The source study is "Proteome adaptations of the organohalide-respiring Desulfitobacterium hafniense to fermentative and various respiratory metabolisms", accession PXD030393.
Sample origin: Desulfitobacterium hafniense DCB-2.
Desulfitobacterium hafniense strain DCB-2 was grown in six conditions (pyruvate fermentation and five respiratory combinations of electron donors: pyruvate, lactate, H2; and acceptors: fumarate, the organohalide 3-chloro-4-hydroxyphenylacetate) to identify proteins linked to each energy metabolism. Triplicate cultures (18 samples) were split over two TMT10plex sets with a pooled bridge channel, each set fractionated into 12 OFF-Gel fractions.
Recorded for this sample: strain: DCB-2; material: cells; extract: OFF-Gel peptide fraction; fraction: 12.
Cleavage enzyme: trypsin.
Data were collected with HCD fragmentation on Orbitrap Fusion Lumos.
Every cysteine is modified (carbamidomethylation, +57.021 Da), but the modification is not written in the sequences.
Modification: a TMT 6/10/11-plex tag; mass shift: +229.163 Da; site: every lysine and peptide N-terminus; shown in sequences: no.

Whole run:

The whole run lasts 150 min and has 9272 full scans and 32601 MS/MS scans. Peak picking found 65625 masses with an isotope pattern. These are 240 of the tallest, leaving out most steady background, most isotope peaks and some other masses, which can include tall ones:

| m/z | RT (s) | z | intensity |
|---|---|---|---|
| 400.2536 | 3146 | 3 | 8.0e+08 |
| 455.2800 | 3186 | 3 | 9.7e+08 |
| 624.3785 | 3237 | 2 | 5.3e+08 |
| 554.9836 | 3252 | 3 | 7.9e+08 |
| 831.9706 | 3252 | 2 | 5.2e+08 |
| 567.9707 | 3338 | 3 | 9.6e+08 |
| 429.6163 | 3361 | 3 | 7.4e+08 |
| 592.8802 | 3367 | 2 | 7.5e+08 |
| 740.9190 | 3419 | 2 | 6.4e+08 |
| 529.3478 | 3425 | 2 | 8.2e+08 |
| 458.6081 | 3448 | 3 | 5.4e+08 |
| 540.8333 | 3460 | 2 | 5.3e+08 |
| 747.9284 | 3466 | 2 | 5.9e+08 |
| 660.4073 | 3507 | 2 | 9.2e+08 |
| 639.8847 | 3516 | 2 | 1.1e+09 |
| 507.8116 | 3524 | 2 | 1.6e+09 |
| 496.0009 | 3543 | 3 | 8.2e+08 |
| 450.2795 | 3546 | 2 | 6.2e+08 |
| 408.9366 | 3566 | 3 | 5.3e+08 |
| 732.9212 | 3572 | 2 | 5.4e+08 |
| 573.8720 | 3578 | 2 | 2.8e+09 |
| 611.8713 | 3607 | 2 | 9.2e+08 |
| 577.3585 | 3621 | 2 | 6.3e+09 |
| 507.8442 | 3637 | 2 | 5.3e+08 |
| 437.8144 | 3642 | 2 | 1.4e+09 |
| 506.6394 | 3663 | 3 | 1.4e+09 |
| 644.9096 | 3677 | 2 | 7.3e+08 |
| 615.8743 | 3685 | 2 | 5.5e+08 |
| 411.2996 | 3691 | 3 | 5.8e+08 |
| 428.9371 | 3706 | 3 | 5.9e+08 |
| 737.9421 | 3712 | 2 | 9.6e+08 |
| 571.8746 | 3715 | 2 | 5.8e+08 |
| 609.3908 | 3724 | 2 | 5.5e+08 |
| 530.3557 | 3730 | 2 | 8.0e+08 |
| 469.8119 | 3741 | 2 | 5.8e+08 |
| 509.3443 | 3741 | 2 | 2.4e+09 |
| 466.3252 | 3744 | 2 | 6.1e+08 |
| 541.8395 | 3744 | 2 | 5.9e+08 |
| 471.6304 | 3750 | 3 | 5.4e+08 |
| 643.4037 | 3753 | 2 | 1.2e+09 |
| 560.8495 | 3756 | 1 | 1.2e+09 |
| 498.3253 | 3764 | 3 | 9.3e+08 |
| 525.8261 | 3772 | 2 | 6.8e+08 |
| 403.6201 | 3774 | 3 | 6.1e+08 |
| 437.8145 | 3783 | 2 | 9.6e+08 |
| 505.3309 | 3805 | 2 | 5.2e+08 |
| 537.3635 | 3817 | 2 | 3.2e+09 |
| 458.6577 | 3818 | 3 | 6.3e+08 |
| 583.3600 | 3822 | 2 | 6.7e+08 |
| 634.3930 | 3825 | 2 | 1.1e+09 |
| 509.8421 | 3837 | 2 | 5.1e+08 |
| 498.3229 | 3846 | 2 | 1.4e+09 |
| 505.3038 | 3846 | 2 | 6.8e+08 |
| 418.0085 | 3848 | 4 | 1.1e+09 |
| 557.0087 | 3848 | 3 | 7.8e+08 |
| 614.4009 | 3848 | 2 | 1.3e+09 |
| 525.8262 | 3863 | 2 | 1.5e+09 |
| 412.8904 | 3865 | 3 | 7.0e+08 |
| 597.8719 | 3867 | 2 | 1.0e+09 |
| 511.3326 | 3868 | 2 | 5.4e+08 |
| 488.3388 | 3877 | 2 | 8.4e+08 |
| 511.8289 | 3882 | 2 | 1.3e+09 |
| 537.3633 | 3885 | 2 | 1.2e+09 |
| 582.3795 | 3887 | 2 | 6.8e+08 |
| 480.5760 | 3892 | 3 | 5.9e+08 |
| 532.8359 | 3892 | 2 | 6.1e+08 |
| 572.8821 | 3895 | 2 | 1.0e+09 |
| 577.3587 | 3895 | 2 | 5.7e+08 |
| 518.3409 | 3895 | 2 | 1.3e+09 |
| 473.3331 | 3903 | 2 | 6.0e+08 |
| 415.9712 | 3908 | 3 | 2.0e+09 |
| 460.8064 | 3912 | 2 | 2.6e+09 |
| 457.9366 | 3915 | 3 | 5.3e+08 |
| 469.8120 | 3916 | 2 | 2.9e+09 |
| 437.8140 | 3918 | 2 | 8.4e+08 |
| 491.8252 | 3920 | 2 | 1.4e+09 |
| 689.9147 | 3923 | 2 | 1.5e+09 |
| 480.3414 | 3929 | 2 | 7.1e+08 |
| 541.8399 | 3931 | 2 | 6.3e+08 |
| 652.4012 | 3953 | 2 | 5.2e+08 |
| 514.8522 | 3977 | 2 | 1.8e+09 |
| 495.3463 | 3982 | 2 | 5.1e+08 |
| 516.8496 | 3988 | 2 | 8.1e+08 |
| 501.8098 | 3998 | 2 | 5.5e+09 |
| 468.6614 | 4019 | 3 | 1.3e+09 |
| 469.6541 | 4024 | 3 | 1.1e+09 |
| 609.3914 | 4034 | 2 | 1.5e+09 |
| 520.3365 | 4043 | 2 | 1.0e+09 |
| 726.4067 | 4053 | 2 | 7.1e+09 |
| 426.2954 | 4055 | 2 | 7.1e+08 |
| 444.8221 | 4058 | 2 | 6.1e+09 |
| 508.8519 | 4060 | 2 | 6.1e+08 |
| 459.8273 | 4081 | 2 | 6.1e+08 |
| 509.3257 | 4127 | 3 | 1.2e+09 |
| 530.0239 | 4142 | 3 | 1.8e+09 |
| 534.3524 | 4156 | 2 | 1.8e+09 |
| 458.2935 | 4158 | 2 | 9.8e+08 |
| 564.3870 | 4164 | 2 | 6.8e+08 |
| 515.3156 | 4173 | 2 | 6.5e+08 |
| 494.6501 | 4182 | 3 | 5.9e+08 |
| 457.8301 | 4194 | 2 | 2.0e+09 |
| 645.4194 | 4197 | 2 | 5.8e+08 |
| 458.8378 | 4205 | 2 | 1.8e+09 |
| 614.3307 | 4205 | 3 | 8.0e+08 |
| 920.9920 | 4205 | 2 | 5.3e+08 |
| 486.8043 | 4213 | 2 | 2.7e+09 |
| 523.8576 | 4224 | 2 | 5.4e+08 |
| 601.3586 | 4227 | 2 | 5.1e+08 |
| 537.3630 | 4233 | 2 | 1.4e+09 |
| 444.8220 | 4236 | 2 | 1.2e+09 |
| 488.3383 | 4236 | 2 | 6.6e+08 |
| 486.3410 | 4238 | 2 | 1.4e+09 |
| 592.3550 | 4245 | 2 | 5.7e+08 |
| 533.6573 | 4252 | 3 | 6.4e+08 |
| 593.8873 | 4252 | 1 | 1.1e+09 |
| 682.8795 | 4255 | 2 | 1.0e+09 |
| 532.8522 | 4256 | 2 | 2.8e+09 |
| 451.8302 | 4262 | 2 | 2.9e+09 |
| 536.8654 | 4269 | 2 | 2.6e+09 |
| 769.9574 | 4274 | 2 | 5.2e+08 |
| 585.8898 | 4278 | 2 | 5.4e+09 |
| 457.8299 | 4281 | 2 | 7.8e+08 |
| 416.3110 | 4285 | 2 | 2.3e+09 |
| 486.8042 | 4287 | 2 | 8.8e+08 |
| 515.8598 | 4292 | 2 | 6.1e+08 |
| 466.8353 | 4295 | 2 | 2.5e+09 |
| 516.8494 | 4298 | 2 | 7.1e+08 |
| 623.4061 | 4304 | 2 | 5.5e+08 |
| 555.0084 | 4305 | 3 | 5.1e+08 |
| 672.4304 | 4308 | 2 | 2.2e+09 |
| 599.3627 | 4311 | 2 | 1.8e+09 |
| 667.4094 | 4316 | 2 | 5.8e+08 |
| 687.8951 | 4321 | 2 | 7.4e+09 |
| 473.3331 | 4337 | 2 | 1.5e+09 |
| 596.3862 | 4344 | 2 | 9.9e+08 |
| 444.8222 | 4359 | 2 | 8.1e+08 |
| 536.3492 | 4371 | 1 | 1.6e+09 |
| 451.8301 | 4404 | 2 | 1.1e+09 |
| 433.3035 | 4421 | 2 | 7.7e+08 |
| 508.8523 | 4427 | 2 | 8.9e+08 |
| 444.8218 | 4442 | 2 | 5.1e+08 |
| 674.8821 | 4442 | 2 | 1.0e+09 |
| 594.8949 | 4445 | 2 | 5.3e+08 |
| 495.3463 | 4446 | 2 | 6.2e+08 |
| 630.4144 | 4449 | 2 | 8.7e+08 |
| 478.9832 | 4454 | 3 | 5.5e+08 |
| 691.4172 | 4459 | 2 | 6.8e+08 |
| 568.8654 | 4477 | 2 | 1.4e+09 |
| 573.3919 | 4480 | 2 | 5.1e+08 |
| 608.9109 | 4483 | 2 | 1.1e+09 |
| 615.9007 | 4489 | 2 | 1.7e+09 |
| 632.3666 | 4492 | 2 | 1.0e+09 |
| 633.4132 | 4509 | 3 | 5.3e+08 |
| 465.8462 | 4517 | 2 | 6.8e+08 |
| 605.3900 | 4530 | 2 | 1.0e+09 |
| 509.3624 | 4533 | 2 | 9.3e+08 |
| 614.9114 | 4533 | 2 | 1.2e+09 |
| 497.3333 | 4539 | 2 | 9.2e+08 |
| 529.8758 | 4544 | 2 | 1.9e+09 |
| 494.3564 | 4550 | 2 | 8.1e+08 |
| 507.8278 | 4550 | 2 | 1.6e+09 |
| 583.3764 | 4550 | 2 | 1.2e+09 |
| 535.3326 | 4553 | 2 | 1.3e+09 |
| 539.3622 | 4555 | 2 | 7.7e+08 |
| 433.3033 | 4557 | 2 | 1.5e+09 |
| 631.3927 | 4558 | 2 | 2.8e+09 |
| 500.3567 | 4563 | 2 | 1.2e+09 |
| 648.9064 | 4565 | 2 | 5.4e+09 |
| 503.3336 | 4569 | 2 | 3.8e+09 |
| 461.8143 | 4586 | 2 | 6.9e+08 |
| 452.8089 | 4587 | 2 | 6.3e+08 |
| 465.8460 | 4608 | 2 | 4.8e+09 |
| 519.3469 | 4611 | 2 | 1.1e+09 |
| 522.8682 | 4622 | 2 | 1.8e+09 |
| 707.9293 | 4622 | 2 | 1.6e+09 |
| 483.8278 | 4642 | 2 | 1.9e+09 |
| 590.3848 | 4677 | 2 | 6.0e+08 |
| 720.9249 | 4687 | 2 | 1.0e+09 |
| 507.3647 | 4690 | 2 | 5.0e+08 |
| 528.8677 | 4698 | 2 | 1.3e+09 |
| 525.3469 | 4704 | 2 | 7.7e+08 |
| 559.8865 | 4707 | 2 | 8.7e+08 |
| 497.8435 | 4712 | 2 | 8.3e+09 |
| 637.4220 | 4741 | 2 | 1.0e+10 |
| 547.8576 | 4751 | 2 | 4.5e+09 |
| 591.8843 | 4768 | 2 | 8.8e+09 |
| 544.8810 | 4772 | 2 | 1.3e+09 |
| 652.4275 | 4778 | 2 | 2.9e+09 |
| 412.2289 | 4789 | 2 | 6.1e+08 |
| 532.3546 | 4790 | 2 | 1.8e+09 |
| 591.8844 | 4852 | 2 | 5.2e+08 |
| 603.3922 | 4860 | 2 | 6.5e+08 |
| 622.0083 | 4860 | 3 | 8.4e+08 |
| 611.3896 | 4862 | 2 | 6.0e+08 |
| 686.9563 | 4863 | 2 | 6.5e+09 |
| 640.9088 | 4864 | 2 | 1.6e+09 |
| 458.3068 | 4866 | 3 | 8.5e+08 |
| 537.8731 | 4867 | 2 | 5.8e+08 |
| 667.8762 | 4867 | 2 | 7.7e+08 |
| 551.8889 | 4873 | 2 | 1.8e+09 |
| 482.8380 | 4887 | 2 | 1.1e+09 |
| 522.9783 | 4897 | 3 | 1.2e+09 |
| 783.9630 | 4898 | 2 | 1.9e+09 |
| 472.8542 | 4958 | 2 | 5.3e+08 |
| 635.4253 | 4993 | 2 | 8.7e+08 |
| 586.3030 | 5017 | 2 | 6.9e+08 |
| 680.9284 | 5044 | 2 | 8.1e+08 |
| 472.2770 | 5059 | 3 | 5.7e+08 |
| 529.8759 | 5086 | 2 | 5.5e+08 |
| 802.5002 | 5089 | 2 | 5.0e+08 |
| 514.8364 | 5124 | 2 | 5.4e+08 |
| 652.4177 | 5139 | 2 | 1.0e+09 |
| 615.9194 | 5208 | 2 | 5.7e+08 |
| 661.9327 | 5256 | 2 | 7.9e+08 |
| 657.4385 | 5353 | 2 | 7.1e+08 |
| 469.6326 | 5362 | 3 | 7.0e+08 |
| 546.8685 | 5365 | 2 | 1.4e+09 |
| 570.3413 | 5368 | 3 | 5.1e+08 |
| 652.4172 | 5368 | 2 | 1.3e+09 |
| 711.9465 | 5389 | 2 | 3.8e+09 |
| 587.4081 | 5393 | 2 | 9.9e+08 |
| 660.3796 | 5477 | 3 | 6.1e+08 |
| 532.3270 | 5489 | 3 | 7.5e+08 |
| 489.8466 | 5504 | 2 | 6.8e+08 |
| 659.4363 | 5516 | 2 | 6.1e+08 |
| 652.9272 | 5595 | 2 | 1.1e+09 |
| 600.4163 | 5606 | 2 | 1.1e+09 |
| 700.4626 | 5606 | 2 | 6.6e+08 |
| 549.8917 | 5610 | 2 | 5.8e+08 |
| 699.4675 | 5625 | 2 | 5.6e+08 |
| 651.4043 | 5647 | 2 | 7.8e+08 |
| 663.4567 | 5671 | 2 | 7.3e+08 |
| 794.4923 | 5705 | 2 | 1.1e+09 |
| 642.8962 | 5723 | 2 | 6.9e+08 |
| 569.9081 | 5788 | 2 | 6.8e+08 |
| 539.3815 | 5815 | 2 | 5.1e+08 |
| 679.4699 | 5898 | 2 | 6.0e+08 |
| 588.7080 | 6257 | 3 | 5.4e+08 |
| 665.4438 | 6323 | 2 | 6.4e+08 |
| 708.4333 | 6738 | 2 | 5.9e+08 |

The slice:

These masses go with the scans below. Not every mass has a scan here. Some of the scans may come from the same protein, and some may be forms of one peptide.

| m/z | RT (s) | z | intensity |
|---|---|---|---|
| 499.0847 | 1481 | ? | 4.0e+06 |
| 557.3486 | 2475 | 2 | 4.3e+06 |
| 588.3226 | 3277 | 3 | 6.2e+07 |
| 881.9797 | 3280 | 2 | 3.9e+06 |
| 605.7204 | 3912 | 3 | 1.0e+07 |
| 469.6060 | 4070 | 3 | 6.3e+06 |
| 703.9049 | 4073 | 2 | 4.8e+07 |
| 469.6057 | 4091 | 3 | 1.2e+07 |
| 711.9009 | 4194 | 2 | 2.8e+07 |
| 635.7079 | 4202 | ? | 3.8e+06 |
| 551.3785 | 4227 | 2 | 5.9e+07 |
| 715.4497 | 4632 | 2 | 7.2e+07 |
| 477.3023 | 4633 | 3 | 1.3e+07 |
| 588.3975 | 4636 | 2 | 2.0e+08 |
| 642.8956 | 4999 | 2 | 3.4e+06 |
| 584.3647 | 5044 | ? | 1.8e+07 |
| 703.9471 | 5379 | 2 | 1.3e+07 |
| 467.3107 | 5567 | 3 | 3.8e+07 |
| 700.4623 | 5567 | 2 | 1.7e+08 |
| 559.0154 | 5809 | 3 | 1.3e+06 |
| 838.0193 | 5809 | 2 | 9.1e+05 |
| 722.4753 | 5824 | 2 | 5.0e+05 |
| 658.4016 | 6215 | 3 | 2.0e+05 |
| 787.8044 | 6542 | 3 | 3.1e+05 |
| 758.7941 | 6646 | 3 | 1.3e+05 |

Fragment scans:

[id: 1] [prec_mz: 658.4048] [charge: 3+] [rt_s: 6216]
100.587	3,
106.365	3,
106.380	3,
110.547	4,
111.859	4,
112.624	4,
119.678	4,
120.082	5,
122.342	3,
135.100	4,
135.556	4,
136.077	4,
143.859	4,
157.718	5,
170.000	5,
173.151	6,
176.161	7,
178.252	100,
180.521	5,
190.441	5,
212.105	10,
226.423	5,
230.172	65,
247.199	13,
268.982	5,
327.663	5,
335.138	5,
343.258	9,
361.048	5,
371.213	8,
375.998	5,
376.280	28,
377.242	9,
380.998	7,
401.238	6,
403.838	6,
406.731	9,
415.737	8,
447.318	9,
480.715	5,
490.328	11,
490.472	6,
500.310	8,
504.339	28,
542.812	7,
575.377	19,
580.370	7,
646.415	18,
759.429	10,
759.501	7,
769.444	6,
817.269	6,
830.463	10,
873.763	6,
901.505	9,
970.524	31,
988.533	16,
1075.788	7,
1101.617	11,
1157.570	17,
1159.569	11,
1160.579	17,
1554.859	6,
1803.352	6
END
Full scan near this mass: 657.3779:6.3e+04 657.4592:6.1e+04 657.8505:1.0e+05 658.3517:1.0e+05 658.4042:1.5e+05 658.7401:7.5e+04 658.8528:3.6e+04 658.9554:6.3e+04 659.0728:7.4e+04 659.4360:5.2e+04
ID: IGQSGSAASLLLAAGAK (0.99)
Ion assignments:
whole tag 230.172
b1 343.258
y1 376.280
y2 447.318
y3 504.339
y4 575.377
y5 646.415
b6 759.429
y6 759.501
b7 830.463
b8 901.505
b9-H2O 970.524
b9 988.533
b10 1101.617

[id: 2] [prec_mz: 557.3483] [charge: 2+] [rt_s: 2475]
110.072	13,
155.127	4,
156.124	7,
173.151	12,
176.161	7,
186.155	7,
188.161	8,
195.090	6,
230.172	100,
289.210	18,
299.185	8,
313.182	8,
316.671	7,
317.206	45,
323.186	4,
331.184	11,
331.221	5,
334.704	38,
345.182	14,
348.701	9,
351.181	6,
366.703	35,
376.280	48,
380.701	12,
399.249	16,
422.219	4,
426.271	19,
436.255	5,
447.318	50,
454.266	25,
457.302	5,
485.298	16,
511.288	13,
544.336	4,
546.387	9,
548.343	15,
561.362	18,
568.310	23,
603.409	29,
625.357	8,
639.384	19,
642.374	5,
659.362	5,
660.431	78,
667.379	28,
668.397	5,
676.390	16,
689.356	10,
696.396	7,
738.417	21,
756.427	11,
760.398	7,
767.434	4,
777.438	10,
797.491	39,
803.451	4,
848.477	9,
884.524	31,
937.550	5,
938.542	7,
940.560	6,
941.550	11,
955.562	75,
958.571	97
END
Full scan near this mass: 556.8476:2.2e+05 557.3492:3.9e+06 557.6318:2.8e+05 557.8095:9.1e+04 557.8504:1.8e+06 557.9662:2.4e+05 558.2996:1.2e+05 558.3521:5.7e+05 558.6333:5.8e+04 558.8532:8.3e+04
ID: SHGGVAK (0.99)
Ion assignments:
Imm-H 110.072
internal HG 195.090
whole tag 230.172
a1 289.210
b1 317.206
internal HGGV 351.181
y1 376.280
y6²⁺ 399.249
a2 426.271
b2-H2O 436.255
y2 447.318
b2 454.266
b3 511.288
y3 546.387
precursor-H2O²⁺ 548.343
b4 568.310
y4 603.409
a5 639.384
y5 660.431
b5 667.379
b6 738.417
y6 797.491

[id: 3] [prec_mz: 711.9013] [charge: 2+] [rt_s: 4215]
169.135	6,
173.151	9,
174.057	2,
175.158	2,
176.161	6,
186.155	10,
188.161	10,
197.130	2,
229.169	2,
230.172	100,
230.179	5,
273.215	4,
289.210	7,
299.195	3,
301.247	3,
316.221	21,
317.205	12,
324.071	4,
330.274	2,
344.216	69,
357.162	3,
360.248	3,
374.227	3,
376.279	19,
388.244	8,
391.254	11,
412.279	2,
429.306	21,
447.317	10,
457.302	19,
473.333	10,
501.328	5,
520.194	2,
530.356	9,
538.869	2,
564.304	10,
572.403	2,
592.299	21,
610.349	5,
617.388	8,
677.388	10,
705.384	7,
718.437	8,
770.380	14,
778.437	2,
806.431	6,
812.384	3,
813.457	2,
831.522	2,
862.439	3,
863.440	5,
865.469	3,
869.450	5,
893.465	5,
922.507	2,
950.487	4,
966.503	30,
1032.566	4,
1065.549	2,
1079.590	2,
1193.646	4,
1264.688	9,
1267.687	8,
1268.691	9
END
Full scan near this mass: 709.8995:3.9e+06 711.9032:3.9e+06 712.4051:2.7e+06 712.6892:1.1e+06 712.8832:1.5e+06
ID: NIPVCM[Dioxidation]AK (0.90)
Ion assignments:
whole tag 230.172
a1 316.221
b1 344.216
internal PVC 357.162
y1 376.279
a2 429.306
y2 447.317
b2 457.302
internal PVCM[Dioxidation] 520.194
y3 610.349
y4 770.380
b5 813.457
y5 869.450
y6 966.503
y7 1079.590

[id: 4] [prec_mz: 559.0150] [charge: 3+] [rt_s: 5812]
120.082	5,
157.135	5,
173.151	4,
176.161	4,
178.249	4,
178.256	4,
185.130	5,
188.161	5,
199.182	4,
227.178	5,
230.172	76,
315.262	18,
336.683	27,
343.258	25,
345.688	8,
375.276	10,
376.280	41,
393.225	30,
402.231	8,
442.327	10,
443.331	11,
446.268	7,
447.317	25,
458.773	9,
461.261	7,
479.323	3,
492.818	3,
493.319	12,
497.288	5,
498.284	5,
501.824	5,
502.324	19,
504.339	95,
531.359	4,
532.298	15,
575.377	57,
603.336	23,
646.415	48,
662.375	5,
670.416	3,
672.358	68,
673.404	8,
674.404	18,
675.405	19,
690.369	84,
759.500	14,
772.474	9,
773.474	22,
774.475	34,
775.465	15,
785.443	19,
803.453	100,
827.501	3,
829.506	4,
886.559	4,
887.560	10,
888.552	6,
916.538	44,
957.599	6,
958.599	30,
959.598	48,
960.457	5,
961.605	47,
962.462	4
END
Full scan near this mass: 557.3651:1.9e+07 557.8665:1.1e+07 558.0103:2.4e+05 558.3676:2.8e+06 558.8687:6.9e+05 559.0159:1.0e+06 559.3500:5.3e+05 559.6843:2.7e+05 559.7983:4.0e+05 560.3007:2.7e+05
Relative to scan 1, this peptide measures about 298.17 Da lighter. Shared peaks include scan 1's y1, y2, y3, y4, y5 and y6. Shifted by that mass: that scan's b6 to 461.261 (b3 here), b7 to 532.298 (b4 here), b8 to 603.336 (b5 here), b9 to 690.369 (b6 here), b10 to 803.453 (b7 here).
ID: SGSAASLLLAAGAK (0.99)
Ion assignments:
internal LA-CO 157.135
internal LA 185.130
internal LL-CO 199.182
internal LL 227.178
whole tag 230.172
y1 376.280
y2 447.317
b3 461.261
y3 504.339
b4 532.298
y4 575.377
b5 603.336
y5 646.415
a6 662.375
b6-H2O 672.358
b6 690.369
y6 759.500
b7-H2O 785.443
b7 803.453
b8 916.538

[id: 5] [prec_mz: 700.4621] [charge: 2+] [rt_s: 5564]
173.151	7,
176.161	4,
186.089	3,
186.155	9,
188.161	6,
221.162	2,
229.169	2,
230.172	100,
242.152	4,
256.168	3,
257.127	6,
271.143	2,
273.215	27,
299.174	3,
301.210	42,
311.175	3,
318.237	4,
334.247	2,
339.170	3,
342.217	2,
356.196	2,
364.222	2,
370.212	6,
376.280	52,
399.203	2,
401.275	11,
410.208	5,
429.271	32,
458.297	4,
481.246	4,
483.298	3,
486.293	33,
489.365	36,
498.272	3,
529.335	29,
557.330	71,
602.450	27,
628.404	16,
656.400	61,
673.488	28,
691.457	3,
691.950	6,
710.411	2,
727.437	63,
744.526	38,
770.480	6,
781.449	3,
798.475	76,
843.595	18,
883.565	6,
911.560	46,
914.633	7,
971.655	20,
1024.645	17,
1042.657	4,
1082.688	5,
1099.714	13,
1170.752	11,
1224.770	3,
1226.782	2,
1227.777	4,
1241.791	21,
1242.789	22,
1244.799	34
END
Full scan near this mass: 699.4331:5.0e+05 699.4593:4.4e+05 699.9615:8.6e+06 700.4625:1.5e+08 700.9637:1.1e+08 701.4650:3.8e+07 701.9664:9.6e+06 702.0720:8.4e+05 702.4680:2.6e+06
ID: AQGAVAALLK (0.99)
Ion assignments:
internal QG 186.089
whole tag 230.172
internal AVA 242.152
internal AAL 256.168
internal QGA 257.127
a1 273.215
internal GAVA 299.174
b1 301.210
internal QGAV 356.196
y1 376.280
a2 401.275
b2 429.271
a3 458.297
b3 486.293
y2 489.365
a4 529.335
b4 557.330
y3 602.450
a5 628.404
b5 656.400
y4 673.488
precursor-H2O²⁺ 691.457
precursor-NH3²⁺ 691.950
b6-NH3 710.411
b6 727.437
y5 744.526
a7 770.480
b7-NH3 781.449
b7 798.475
y6 843.595
a8 883.565
b8 911.560
y7 914.633
y8 971.655
b9 1024.645
y9-NH3 1082.688
y9 1099.714

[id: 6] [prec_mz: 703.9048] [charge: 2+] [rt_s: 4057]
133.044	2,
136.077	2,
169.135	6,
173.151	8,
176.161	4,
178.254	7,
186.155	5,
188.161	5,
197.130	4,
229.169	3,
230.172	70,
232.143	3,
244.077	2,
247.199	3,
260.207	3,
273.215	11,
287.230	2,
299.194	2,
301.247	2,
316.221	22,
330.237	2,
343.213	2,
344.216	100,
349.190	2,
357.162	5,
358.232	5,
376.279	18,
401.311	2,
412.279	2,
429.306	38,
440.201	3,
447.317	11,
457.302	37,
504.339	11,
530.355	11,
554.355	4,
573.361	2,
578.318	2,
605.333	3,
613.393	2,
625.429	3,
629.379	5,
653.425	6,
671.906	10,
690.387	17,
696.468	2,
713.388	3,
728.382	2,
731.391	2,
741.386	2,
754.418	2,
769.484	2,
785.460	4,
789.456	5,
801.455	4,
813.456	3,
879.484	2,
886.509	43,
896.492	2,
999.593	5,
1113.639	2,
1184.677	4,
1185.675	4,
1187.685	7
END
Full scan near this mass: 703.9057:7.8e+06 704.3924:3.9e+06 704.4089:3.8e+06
Compared with scan 3, this peptide measures about 15.99 Da lighter. Recurring here: that scan's b1, b2, b5, y1 and y2.
ID: NIPVCM[Oxidation]AK (0.99)
Ion assignments:
Imm-C(cam) 133.044
internal PV-CO 169.135
internal PV 197.130
whole tag 230.172
a1 316.221
b1 344.216
internal PVC 357.162
y1 376.279
a2 429.306
y2 447.317
b2 457.302
y3-CH4SO 530.355
b3 554.355
a4 625.429
b4 653.425
precursor-CH4SO²⁺ 671.906
y4-CH4SO 690.387
a5 785.460
y5-CH4SO 789.456
b5 813.456
y6-CH4SO 886.509
b6-CH4SO 896.492
y7-CH4SO 999.593

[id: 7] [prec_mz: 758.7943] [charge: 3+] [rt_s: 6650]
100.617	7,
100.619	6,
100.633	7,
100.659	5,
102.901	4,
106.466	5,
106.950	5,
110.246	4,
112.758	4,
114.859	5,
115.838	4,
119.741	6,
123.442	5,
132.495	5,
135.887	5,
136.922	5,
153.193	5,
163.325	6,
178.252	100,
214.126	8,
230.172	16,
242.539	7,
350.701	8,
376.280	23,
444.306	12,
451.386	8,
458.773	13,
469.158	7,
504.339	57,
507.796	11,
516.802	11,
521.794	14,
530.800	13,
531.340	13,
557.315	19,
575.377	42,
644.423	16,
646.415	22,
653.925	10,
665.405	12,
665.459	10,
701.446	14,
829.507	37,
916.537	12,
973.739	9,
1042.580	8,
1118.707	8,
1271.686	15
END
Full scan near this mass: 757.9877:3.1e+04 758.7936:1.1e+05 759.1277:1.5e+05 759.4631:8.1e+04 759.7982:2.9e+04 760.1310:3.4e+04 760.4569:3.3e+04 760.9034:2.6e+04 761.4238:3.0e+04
Relative to scan 1, the neutral mass is about 301.17 Da heavier. Recurring here: that scan's y1, y3, y4 and y5. Moved by the same mass: that scan's b1 to 644.423 (b4 here).
ID: TISIGQSGSAASLLLAAGAK (0.99)
Ion assignments:
whole tag 230.172
y1 376.280
b2 444.306
y3 504.339
b3 531.340
y4 575.377
b4 644.423
y5 646.415
b5 701.446
b6 829.507
b7 916.537
b9-H2O 1042.580
b12-H2O 1271.686

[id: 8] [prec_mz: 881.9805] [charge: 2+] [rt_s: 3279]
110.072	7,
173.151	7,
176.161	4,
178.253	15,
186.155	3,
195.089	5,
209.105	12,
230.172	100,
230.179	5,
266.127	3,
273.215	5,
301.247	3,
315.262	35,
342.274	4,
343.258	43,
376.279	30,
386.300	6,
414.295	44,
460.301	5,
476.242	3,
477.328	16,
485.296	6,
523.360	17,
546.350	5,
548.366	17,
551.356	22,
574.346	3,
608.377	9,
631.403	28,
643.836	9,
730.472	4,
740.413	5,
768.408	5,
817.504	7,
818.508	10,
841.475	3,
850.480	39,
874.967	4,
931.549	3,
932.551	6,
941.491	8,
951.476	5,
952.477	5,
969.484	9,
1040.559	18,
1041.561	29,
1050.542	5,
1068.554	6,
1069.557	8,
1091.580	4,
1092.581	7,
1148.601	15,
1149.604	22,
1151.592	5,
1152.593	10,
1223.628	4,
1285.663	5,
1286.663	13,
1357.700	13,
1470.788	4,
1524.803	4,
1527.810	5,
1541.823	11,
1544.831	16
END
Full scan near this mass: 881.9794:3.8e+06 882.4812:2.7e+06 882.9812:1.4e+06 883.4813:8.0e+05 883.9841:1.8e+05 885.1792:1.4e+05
ID: IAHGCNSVM[Oxidation]ATK (0.99)
Ion assignments:
Imm-H 110.072
whole tag 230.172
internal AHG 266.127
a1 315.262
b1 343.258
y1 376.279
a2 386.300
b2 414.295
y2-NH3 460.301
b7-H2O²⁺ 476.242
y2 477.328
a3 523.360
y3 548.366
b3 551.356
b4 608.377
y4-CH4SO 631.403
y5-CH4SO 730.472
a5 740.413
b5 768.408
y6-CH4SO 817.504
y7-CH4SO 931.549
a7 941.491
b7-H2O 951.476
b7-H2O isotope 952.477
b7 969.484
a8 1040.559
b8-H2O 1050.542
b8 1068.554
y8-CH4SO 1091.580
y9-CH4SO 1148.601
y9-CH4SO isotope 1149.604
b9-CH4SO 1151.592
y10-CH4SO 1285.663

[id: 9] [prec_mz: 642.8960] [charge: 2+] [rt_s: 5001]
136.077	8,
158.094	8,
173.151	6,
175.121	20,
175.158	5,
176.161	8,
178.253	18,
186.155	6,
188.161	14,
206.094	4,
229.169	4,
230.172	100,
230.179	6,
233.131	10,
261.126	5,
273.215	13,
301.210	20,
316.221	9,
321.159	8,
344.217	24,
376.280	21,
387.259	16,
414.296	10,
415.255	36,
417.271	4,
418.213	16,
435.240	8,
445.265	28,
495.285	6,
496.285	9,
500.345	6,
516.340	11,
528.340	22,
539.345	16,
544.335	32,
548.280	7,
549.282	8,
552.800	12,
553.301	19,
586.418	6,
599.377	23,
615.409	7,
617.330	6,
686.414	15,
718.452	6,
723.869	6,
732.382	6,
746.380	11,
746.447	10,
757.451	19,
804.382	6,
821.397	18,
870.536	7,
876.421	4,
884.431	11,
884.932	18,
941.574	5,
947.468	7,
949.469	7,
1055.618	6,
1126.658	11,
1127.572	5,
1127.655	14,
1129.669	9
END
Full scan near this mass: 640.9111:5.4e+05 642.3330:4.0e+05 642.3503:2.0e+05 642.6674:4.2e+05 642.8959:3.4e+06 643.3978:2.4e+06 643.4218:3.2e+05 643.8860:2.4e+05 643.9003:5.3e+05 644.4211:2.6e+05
ID: NAIAFYK (0.99)
Ion assignments:
Imm-Y 136.077
whole tag 230.172
a1 316.221
b1 344.217
y1 376.280
a2 387.259
b2 415.255
a3 500.345
b3 528.340
y2 539.345
b4 599.377
y3 686.414
a5 718.452
b5 746.447
y4 757.451
y5 870.536
y6 941.574

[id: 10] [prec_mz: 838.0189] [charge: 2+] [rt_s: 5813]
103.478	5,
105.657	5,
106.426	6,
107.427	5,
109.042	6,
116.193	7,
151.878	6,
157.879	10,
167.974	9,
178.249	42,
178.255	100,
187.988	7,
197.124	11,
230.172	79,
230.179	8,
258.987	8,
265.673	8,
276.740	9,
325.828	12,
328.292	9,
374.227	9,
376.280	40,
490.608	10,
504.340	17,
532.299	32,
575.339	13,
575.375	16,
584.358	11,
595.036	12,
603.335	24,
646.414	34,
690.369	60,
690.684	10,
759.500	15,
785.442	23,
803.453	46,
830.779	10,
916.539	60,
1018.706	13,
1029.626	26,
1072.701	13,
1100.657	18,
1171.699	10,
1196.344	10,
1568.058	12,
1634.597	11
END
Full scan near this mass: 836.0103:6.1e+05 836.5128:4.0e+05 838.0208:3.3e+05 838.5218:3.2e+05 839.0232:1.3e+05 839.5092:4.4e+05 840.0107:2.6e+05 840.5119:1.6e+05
Same neutral mass as scan 4, in a different charge state and at about the same time. Recurring here: scan 4's b6, b7, b8, y1, y3, y4, y5 and y6.
ID: SGSAASLLLAAGAK (0.99)
Ion assignments:
whole tag 230.172
b2 374.227
y1 376.280
y3 504.340
b4 532.299
a5 575.339
y4 575.375
b5 603.335
y5 646.414
b6 690.369
y6 759.500
b7-H2O 785.442
b7 803.453
b8 916.539
b9 1029.626
y9 1072.701
b10 1100.657
b11 1171.699

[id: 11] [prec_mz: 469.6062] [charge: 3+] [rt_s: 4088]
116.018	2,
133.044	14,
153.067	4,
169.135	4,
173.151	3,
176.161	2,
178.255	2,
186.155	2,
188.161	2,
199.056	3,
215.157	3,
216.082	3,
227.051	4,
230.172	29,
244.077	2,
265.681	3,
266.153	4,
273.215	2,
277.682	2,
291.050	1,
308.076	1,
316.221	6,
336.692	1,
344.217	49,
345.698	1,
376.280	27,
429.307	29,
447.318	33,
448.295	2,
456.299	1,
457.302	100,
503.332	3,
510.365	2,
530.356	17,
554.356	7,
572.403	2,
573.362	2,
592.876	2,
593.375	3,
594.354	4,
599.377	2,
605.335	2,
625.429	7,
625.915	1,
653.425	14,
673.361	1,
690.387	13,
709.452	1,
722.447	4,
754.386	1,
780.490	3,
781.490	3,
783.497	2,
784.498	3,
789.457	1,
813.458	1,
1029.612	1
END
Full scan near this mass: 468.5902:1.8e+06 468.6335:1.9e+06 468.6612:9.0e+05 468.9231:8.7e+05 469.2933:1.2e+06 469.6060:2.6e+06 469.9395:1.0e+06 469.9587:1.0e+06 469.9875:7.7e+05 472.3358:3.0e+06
The same neutral mass as scan 6, at another charge. Shared peaks include that scan's b1, b2, b3, b4, b5, y1 and y2.
ID: NIPVCM[Oxidation]AK (0.99)
Ion assignments:
Imm-C(cam) 133.044
whole tag 230.172
internal CM[Oxidation] 308.076
a1 316.221
b1 344.217
y1 376.280
a2 429.307
y2 447.318
b2 457.302
y3-CH4SO 530.356
b3 554.356
y3 594.354
a4 625.429
b4 653.425
y4-CH4SO 690.387
y4 754.386
y5-CH4SO 789.457
b5 813.458

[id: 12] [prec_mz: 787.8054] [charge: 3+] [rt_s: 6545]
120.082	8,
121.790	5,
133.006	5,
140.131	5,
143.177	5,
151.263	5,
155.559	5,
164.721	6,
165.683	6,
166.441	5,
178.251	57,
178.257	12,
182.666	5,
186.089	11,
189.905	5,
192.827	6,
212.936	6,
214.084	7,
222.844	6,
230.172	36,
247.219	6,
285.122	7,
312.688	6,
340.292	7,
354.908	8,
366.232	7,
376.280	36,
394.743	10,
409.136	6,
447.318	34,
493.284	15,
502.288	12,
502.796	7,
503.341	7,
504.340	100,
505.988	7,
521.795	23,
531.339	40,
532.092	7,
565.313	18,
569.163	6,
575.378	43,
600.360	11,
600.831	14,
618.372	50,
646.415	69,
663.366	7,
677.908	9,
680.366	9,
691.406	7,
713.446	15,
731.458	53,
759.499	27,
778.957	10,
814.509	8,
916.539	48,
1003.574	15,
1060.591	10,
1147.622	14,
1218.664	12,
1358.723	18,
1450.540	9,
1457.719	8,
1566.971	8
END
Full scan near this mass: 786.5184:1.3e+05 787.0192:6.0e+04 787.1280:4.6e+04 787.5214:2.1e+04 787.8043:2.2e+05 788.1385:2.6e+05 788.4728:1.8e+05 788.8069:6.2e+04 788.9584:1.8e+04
Against scan 7, this peptide measures about 87.03 Da heavier. Recurring here: that scan's y1, y3, y4 and y5. Shifted by that mass: that scan's b2 to 531.339 (b3 here), b3 to 618.372 (b4 here), b4 to 731.458 (b5 here), b6 to 916.539 (b7 here), b7 to 1003.574 (b8 here).
ID: STISIGQSGSAASLLLAAGAK (0.99)
Ion assignments:
internal GQ 186.089
whole tag 230.172
y1 376.280
y2 447.318
a3 503.341
y3 504.340
b3 531.339
y4 575.378
b4-H2O 600.360
b4 618.372
y5 646.415
b5-H2O 713.446
b5 731.458
y6 759.499
y15-NH3²⁺ 778.957
b7 916.539
b8 1003.574
b9 1060.591
b10 1147.622
b11 1218.664
b13-H2O 1358.723

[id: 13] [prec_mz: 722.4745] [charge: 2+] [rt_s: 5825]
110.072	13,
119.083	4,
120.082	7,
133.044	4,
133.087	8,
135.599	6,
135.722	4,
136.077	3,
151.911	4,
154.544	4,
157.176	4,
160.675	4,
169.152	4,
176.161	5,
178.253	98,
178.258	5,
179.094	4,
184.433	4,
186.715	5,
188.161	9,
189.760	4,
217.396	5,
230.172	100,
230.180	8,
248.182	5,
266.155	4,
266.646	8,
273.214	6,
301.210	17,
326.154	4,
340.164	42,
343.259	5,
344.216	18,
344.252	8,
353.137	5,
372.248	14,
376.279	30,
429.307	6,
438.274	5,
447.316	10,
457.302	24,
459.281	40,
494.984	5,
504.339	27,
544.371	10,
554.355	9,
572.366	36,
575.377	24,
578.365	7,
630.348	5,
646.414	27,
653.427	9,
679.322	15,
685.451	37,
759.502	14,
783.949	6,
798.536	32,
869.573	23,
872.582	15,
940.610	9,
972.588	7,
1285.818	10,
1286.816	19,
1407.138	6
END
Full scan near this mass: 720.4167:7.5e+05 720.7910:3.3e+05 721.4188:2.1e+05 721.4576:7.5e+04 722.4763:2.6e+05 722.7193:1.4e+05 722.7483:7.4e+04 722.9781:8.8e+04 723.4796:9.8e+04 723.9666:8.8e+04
Against scan 4, this peptide measures about 231.09 Da lighter. The peaks in common include scan 4's y1, y2, y3, y4, y5 and y6. Shifted by that mass: scan 4's b4 to 301.210 (b1 here), b5 to 372.248 (b2 here), b6 to 459.281 (b3 here), b7 to 572.366 (b4 here), b8 to 685.451 (b5 here).
ID: AASLLLAAGAK (0.99)
Ion assignments:
whole tag 230.172
a1 273.214
b1 301.210
a2 344.252
b2 372.248
y1 376.279
y2-H2O 429.307
y2 447.316
b3 459.281
y3 504.339
a4 544.371
b4-H2O 554.355
b4 572.366
y4 575.377
y5 646.414
b5 685.451
y6 759.502
b6 798.536
b7 869.573
y7 872.582
b8 940.610

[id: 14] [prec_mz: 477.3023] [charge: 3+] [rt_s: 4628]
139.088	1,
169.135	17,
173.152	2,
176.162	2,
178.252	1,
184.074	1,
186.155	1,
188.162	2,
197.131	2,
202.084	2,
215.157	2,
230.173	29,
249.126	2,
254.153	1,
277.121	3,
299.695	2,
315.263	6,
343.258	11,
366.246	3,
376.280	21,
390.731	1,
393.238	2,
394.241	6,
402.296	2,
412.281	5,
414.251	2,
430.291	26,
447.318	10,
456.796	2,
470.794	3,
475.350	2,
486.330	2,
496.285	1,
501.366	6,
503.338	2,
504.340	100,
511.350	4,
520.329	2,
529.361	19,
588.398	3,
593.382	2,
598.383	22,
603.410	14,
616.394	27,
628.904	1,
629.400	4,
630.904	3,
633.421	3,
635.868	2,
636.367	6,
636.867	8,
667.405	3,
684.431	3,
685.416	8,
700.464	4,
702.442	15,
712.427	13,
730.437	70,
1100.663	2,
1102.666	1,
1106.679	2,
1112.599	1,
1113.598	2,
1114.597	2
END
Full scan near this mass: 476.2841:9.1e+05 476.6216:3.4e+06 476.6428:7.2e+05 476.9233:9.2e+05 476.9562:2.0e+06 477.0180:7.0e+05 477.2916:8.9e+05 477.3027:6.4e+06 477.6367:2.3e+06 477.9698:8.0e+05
ID: ISVSNPVGAK (0.99)
Ion assignments:
internal PV-CO 169.135
internal SN-H2O 184.074
internal PV 197.131
internal SN 202.084
whole tag 230.173
internal PVG 254.153
a1 315.263
b1 343.258
y1 376.280
a2 402.296
b2-H2O 412.281
b2 430.291
y2 447.318
y3-H2O 486.330
a3 501.366
y3 504.340
b3-H2O 511.350
b3 529.361
a4 588.398
b4-H2O 598.383
y4 603.410
b4 616.394
y5 700.464
a5 702.442
b5-H2O 712.427
b5 730.437

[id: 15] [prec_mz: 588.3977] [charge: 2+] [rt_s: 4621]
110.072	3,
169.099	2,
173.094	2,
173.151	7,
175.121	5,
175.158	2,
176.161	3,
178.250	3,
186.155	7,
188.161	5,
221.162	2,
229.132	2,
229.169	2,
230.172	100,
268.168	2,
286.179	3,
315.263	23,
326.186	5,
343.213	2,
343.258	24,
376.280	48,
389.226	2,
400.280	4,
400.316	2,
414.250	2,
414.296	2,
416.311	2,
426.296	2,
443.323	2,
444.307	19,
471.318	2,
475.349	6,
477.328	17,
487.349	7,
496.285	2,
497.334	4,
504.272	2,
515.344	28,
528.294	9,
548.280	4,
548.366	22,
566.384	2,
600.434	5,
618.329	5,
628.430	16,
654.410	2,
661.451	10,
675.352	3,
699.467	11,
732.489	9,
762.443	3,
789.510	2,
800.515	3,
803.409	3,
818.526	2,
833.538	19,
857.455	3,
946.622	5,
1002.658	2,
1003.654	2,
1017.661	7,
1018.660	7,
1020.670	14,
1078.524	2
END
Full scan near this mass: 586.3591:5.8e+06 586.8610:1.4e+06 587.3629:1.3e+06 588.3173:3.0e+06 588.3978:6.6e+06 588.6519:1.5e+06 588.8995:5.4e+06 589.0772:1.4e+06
ID: ITAIATK (0.99)
Ion assignments:
internal TA 173.094
whole tag 230.172
internal TAI-H2O 268.168
internal TAI 286.179
a1 315.263
b1 343.258
y1 376.280
a2 416.311
b2-H2O 426.296
b2 444.307
y2 477.328
a3 487.349
b3-H2O 497.334
b3 515.344
y3 548.366
a4 600.434
b4 628.430
y4 661.451
b5 699.467
y5 732.489
b6 800.515
y6 833.538

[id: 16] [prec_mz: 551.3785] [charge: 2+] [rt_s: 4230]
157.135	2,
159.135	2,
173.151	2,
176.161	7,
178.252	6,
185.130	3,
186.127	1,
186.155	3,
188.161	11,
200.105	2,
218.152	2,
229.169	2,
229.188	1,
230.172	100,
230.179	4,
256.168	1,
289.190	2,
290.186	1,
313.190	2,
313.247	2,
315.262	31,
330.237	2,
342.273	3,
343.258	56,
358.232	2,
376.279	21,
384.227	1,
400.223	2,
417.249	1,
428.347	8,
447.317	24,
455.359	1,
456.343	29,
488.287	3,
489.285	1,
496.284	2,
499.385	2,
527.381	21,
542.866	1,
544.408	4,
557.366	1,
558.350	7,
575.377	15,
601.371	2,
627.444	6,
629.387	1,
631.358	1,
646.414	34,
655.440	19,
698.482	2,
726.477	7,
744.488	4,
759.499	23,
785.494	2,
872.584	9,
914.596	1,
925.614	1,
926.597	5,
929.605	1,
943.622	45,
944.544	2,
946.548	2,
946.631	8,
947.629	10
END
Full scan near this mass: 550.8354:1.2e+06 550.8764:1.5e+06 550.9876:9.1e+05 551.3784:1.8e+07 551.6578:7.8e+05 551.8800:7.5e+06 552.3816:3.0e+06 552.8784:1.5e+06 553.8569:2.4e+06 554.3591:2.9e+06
ID: ILAAGAK (0.45); alternatively LLAAGAK (0.45)
The sequence fits with Ile and with Leu.
Ion assignments (top candidate):
internal LA-CO 157.135
internal LA 185.130
internal AAG 200.105
whole tag 230.172
internal LAA 256.168
internal LAAG 313.190
a1 315.262
b1 343.258
y1 376.279
a2 428.347
y2 447.317
b2 456.343
a3 499.385
b3 527.381
precursor-NH3²⁺ 542.866
y4-H2O 557.366
y4-NH3 558.350
y4 575.377
a5 627.444
y5-NH3 629.387
y5 646.414
b5 655.440
a6 698.482
b6 726.477
y6 759.499

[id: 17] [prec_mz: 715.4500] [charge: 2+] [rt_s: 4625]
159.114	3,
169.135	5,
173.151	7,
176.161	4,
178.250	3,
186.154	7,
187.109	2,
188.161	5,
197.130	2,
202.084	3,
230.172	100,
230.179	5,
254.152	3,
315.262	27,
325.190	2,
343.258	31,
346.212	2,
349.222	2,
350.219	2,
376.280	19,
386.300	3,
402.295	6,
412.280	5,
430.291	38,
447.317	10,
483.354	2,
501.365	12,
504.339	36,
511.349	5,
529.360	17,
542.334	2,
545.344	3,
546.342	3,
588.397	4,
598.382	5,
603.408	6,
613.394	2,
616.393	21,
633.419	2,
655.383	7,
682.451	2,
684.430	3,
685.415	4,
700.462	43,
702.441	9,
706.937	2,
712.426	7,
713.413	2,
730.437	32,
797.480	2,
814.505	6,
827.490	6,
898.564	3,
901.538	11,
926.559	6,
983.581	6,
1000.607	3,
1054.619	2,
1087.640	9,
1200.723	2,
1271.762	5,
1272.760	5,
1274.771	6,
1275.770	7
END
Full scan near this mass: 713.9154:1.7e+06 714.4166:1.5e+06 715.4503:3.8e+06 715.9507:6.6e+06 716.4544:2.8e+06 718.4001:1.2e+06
The same neutral mass as scan 14, at another charge and at about the same time. Recurring here: scan 14's b3, b4, b5, y1, y2, y3, y4 and y5.
ID: ISVSNPVGAK (0.99)
Ion assignments:
internal SV-CO 159.114
internal PV-CO 169.135
internal SV 187.109
internal PV 197.130
internal SN 202.084
whole tag 230.172
internal PVG 254.152
a1 315.262
internal PVGA 325.190
b1 343.258
y1 376.280
a2 402.295
b2-H2O 412.280
b2 430.291
y2 447.317
a3 501.365
y3 504.339
b3-H2O 511.349
b3 529.360
a4 588.397
b4-H2O 598.382
y4 603.408
b4 616.393
y5 700.462
a5 702.441
precursor-NH3²⁺ 706.937
b5-H2O 712.426
b5-NH3 713.413
b5 730.437
y6-NH3 797.480
y6 814.505
b6 827.490
a7 898.564
y7 901.538
b7 926.559
b8 983.581
y8 1000.607
b9 1054.619
y9 1087.640

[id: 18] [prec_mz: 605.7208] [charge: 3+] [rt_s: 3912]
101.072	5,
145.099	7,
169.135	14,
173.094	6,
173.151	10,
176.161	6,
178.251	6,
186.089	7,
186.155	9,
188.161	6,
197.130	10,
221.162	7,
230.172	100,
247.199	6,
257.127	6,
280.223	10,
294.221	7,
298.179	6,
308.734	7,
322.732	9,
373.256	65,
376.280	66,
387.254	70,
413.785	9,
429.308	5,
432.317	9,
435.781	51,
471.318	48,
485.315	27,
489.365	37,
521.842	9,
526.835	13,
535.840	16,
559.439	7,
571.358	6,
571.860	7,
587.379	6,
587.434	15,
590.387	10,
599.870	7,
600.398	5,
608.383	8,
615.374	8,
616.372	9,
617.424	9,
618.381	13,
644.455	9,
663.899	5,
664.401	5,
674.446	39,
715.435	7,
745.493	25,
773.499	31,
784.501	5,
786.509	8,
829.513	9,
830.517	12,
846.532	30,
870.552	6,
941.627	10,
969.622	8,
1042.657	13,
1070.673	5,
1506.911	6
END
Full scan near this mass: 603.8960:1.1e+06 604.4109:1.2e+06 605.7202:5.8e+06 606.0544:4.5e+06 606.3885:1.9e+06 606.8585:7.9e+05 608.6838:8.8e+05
ID: KGEPVTAGQLK (0.99)
Ion assignments:
Imm-Q 101.072
internal TA-CO 145.099
internal PV-CO 169.135
internal TA 173.094
internal GQ 186.089
internal PV 197.130
whole tag 230.172
internal AGQ 257.127
b1²⁺ 294.221
internal PVT 298.179
b2²⁺ 322.732
y1 376.280
b3²⁺ 387.254
b4²⁺ 435.781
b5²⁺ 485.315
y2 489.365
b6-H2O²⁺ 526.835
b6²⁺ 535.840
a1 559.439
b7²⁺ 571.358
b7²⁺ isotope 571.860
b1 587.434
b8²⁺ 599.870
y3-NH3 600.398
y3 617.424
b2 644.455
b9²⁺ 663.899
b9²⁺ isotope 664.401
y4 674.446
b3 773.499
y6-NH3 829.513
y6 846.532
b4 870.552
a5 941.627
b5 969.622
y8 1042.657
b6 1070.673

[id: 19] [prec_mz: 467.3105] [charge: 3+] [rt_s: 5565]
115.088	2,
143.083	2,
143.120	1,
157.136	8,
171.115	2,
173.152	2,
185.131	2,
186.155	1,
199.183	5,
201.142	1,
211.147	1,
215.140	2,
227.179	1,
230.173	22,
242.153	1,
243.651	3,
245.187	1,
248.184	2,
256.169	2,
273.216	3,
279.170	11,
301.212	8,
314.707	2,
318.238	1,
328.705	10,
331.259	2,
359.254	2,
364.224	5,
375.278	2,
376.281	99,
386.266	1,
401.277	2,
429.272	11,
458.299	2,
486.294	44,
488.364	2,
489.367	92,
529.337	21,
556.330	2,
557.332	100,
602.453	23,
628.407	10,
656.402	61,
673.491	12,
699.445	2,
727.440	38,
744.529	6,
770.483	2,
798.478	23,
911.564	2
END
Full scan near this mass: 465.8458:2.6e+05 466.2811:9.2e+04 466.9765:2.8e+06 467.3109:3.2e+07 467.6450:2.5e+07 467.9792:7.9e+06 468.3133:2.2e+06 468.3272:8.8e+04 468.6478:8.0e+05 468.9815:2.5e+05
The same neutral mass as scan 5, in a different charge state and at about the same time. Recurring here: that scan's b6, b7, b8, y1, y2, y3, y4 and y5.
ID: AQGAVAALLK (0.99)
Ion assignments:
internal AA-CO 115.088
internal AA 143.083
internal AV-CO 143.120
internal AL-CO 157.136
internal AV 171.115
internal AL 185.131
internal LL-CO 199.183
internal LL 227.179
whole tag 230.173
internal AVA 242.153
y2²⁺ 245.187
internal AAL 256.169
a1 273.216
b1 301.212
y1-NH3 359.254
y1 376.281
a2 401.277
b2 429.272
a3 458.299
b3 486.294
y2 489.367
a4 529.337
b4 557.332
y3 602.453
a5 628.407
b5 656.402
y4 673.491
a6 699.445
b6 727.440
y5 744.529
a7 770.483
b7 798.478
b8 911.564

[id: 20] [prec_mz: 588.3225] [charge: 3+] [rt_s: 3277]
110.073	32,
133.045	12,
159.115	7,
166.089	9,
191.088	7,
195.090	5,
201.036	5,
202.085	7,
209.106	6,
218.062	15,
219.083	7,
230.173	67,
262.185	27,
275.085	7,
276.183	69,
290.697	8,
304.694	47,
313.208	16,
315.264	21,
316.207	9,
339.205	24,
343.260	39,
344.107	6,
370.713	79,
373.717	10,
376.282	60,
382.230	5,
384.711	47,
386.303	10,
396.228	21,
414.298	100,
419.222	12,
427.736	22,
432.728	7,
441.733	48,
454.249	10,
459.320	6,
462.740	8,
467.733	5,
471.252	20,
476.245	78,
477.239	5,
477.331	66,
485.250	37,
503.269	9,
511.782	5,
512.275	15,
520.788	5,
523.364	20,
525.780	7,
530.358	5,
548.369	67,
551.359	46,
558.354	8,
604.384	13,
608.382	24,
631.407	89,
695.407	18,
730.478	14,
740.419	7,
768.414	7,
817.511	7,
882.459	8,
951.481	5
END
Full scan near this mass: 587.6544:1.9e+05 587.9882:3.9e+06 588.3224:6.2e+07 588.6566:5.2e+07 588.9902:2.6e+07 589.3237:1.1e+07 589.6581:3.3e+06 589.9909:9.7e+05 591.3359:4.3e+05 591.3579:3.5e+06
The same neutral mass as scan 8, at another charge and at about the same time. Recurring here: that scan's b1, b2, b3, b4, b5, y1, y2 and y3.
ID: IAHGCNSVM[Oxidation]ATK (0.99)
Ion assignments:
Imm-H 110.073
Imm-C(cam) 133.045
internal M[Oxidation]A-CO 191.088
internal HG 195.090
internal NS 202.085
internal AH 209.106
internal GC 218.062
internal M[Oxidation]A 219.083
whole tag 230.173
internal CN 275.085
b3²⁺ 276.183
b4²⁺ 304.694
a1 315.264
y4-H2O²⁺ 339.205
b1 343.260
y1 376.282
b5²⁺ 384.711
a2 386.303
b2 414.298
b6-H2O²⁺ 432.728
b6²⁺ 441.733
y2-H2O 459.320
b7-H2O²⁺ 476.245
y2 477.331
b7²⁺ 485.250
a3 523.364
b8-H2O²⁺ 525.780
y3-H2O 530.358
y3 548.369
b3 551.359
b4 608.382
y4-CH4SO 631.407
y4 695.407
y5-CH4SO 730.478
a5 740.419
b5 768.414
y6-CH4SO 817.511
b6 882.459
b7-H2O 951.481

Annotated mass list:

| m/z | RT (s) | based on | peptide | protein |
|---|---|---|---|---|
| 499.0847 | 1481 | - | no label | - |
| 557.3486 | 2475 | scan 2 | SHGGVAK | fhs2 |
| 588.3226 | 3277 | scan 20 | IAHGCNSVM[Oxidation]ATK | fhs2 |
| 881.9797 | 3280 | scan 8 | IAHGCNSVM[Oxidation]ATK | fhs2 |
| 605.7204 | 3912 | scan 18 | KGEPVTAGQLK | fhs2 |
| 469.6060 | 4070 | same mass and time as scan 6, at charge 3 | NIPVCM[Oxidation]AK | fhs2 |
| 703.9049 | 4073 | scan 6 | NIPVCM[Oxidation]AK | fhs2 |
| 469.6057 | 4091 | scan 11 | NIPVCM[Oxidation]AK | fhs2 |
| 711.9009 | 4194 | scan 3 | NIPVCM[Dioxidation]AK | fhs2 |
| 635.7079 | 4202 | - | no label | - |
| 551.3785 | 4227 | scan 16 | ILAAGAK (I or L uncertain) | clpP1 |
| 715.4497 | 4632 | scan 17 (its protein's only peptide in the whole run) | ISVSNPVGAK | ABC transporter substrate-binding protein (B8FR72) (rests on one peptide) |
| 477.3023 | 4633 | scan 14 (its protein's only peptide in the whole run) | ISVSNPVGAK | ABC transporter substrate-binding protein (B8FR72) (rests on one peptide) |
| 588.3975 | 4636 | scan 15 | ITAIATK | fhs2 |
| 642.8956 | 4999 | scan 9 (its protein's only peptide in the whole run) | NAIAFYK | Class II aldolase/adducin family protein (B8FPK6) (rests on one peptide) |
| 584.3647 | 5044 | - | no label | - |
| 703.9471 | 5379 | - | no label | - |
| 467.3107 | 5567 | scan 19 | AQGAVAALLK | fhs2 |
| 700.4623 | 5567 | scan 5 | AQGAVAALLK | fhs2 |
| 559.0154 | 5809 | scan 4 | SGSAASLLLAAGAK | clpP1 |
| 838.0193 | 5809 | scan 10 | SGSAASLLLAAGAK | clpP1 |
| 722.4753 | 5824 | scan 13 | AASLLLAAGAK | clpP1 |
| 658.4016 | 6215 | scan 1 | IGQSGSAASLLLAAGAK | clpP1 |
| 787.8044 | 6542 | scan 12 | STISIGQSGSAASLLLAAGAK | clpP1 |
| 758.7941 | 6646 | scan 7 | TISIGQSGSAASLLLAAGAK | clpP1 |

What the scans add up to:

- Scans 1, 4, 7, 10, 12, 13 and 16: 6 peptides of ATP-dependent Clp protease proteolytic subunit 1 (clpP1, Q250C6). These scans cover residues 90-110 of its 193 residues.
- Scans 2, 3, 5, 6, 8, 11, 15, 18, 19 and 20: 6 peptides of Formate--tetrahydrofolate ligase 2 (fhs2, Q24ZZ8). These scans cover residues 231-251, 277-288, 338-344, 450-456 and 483-490 of its 558 residues.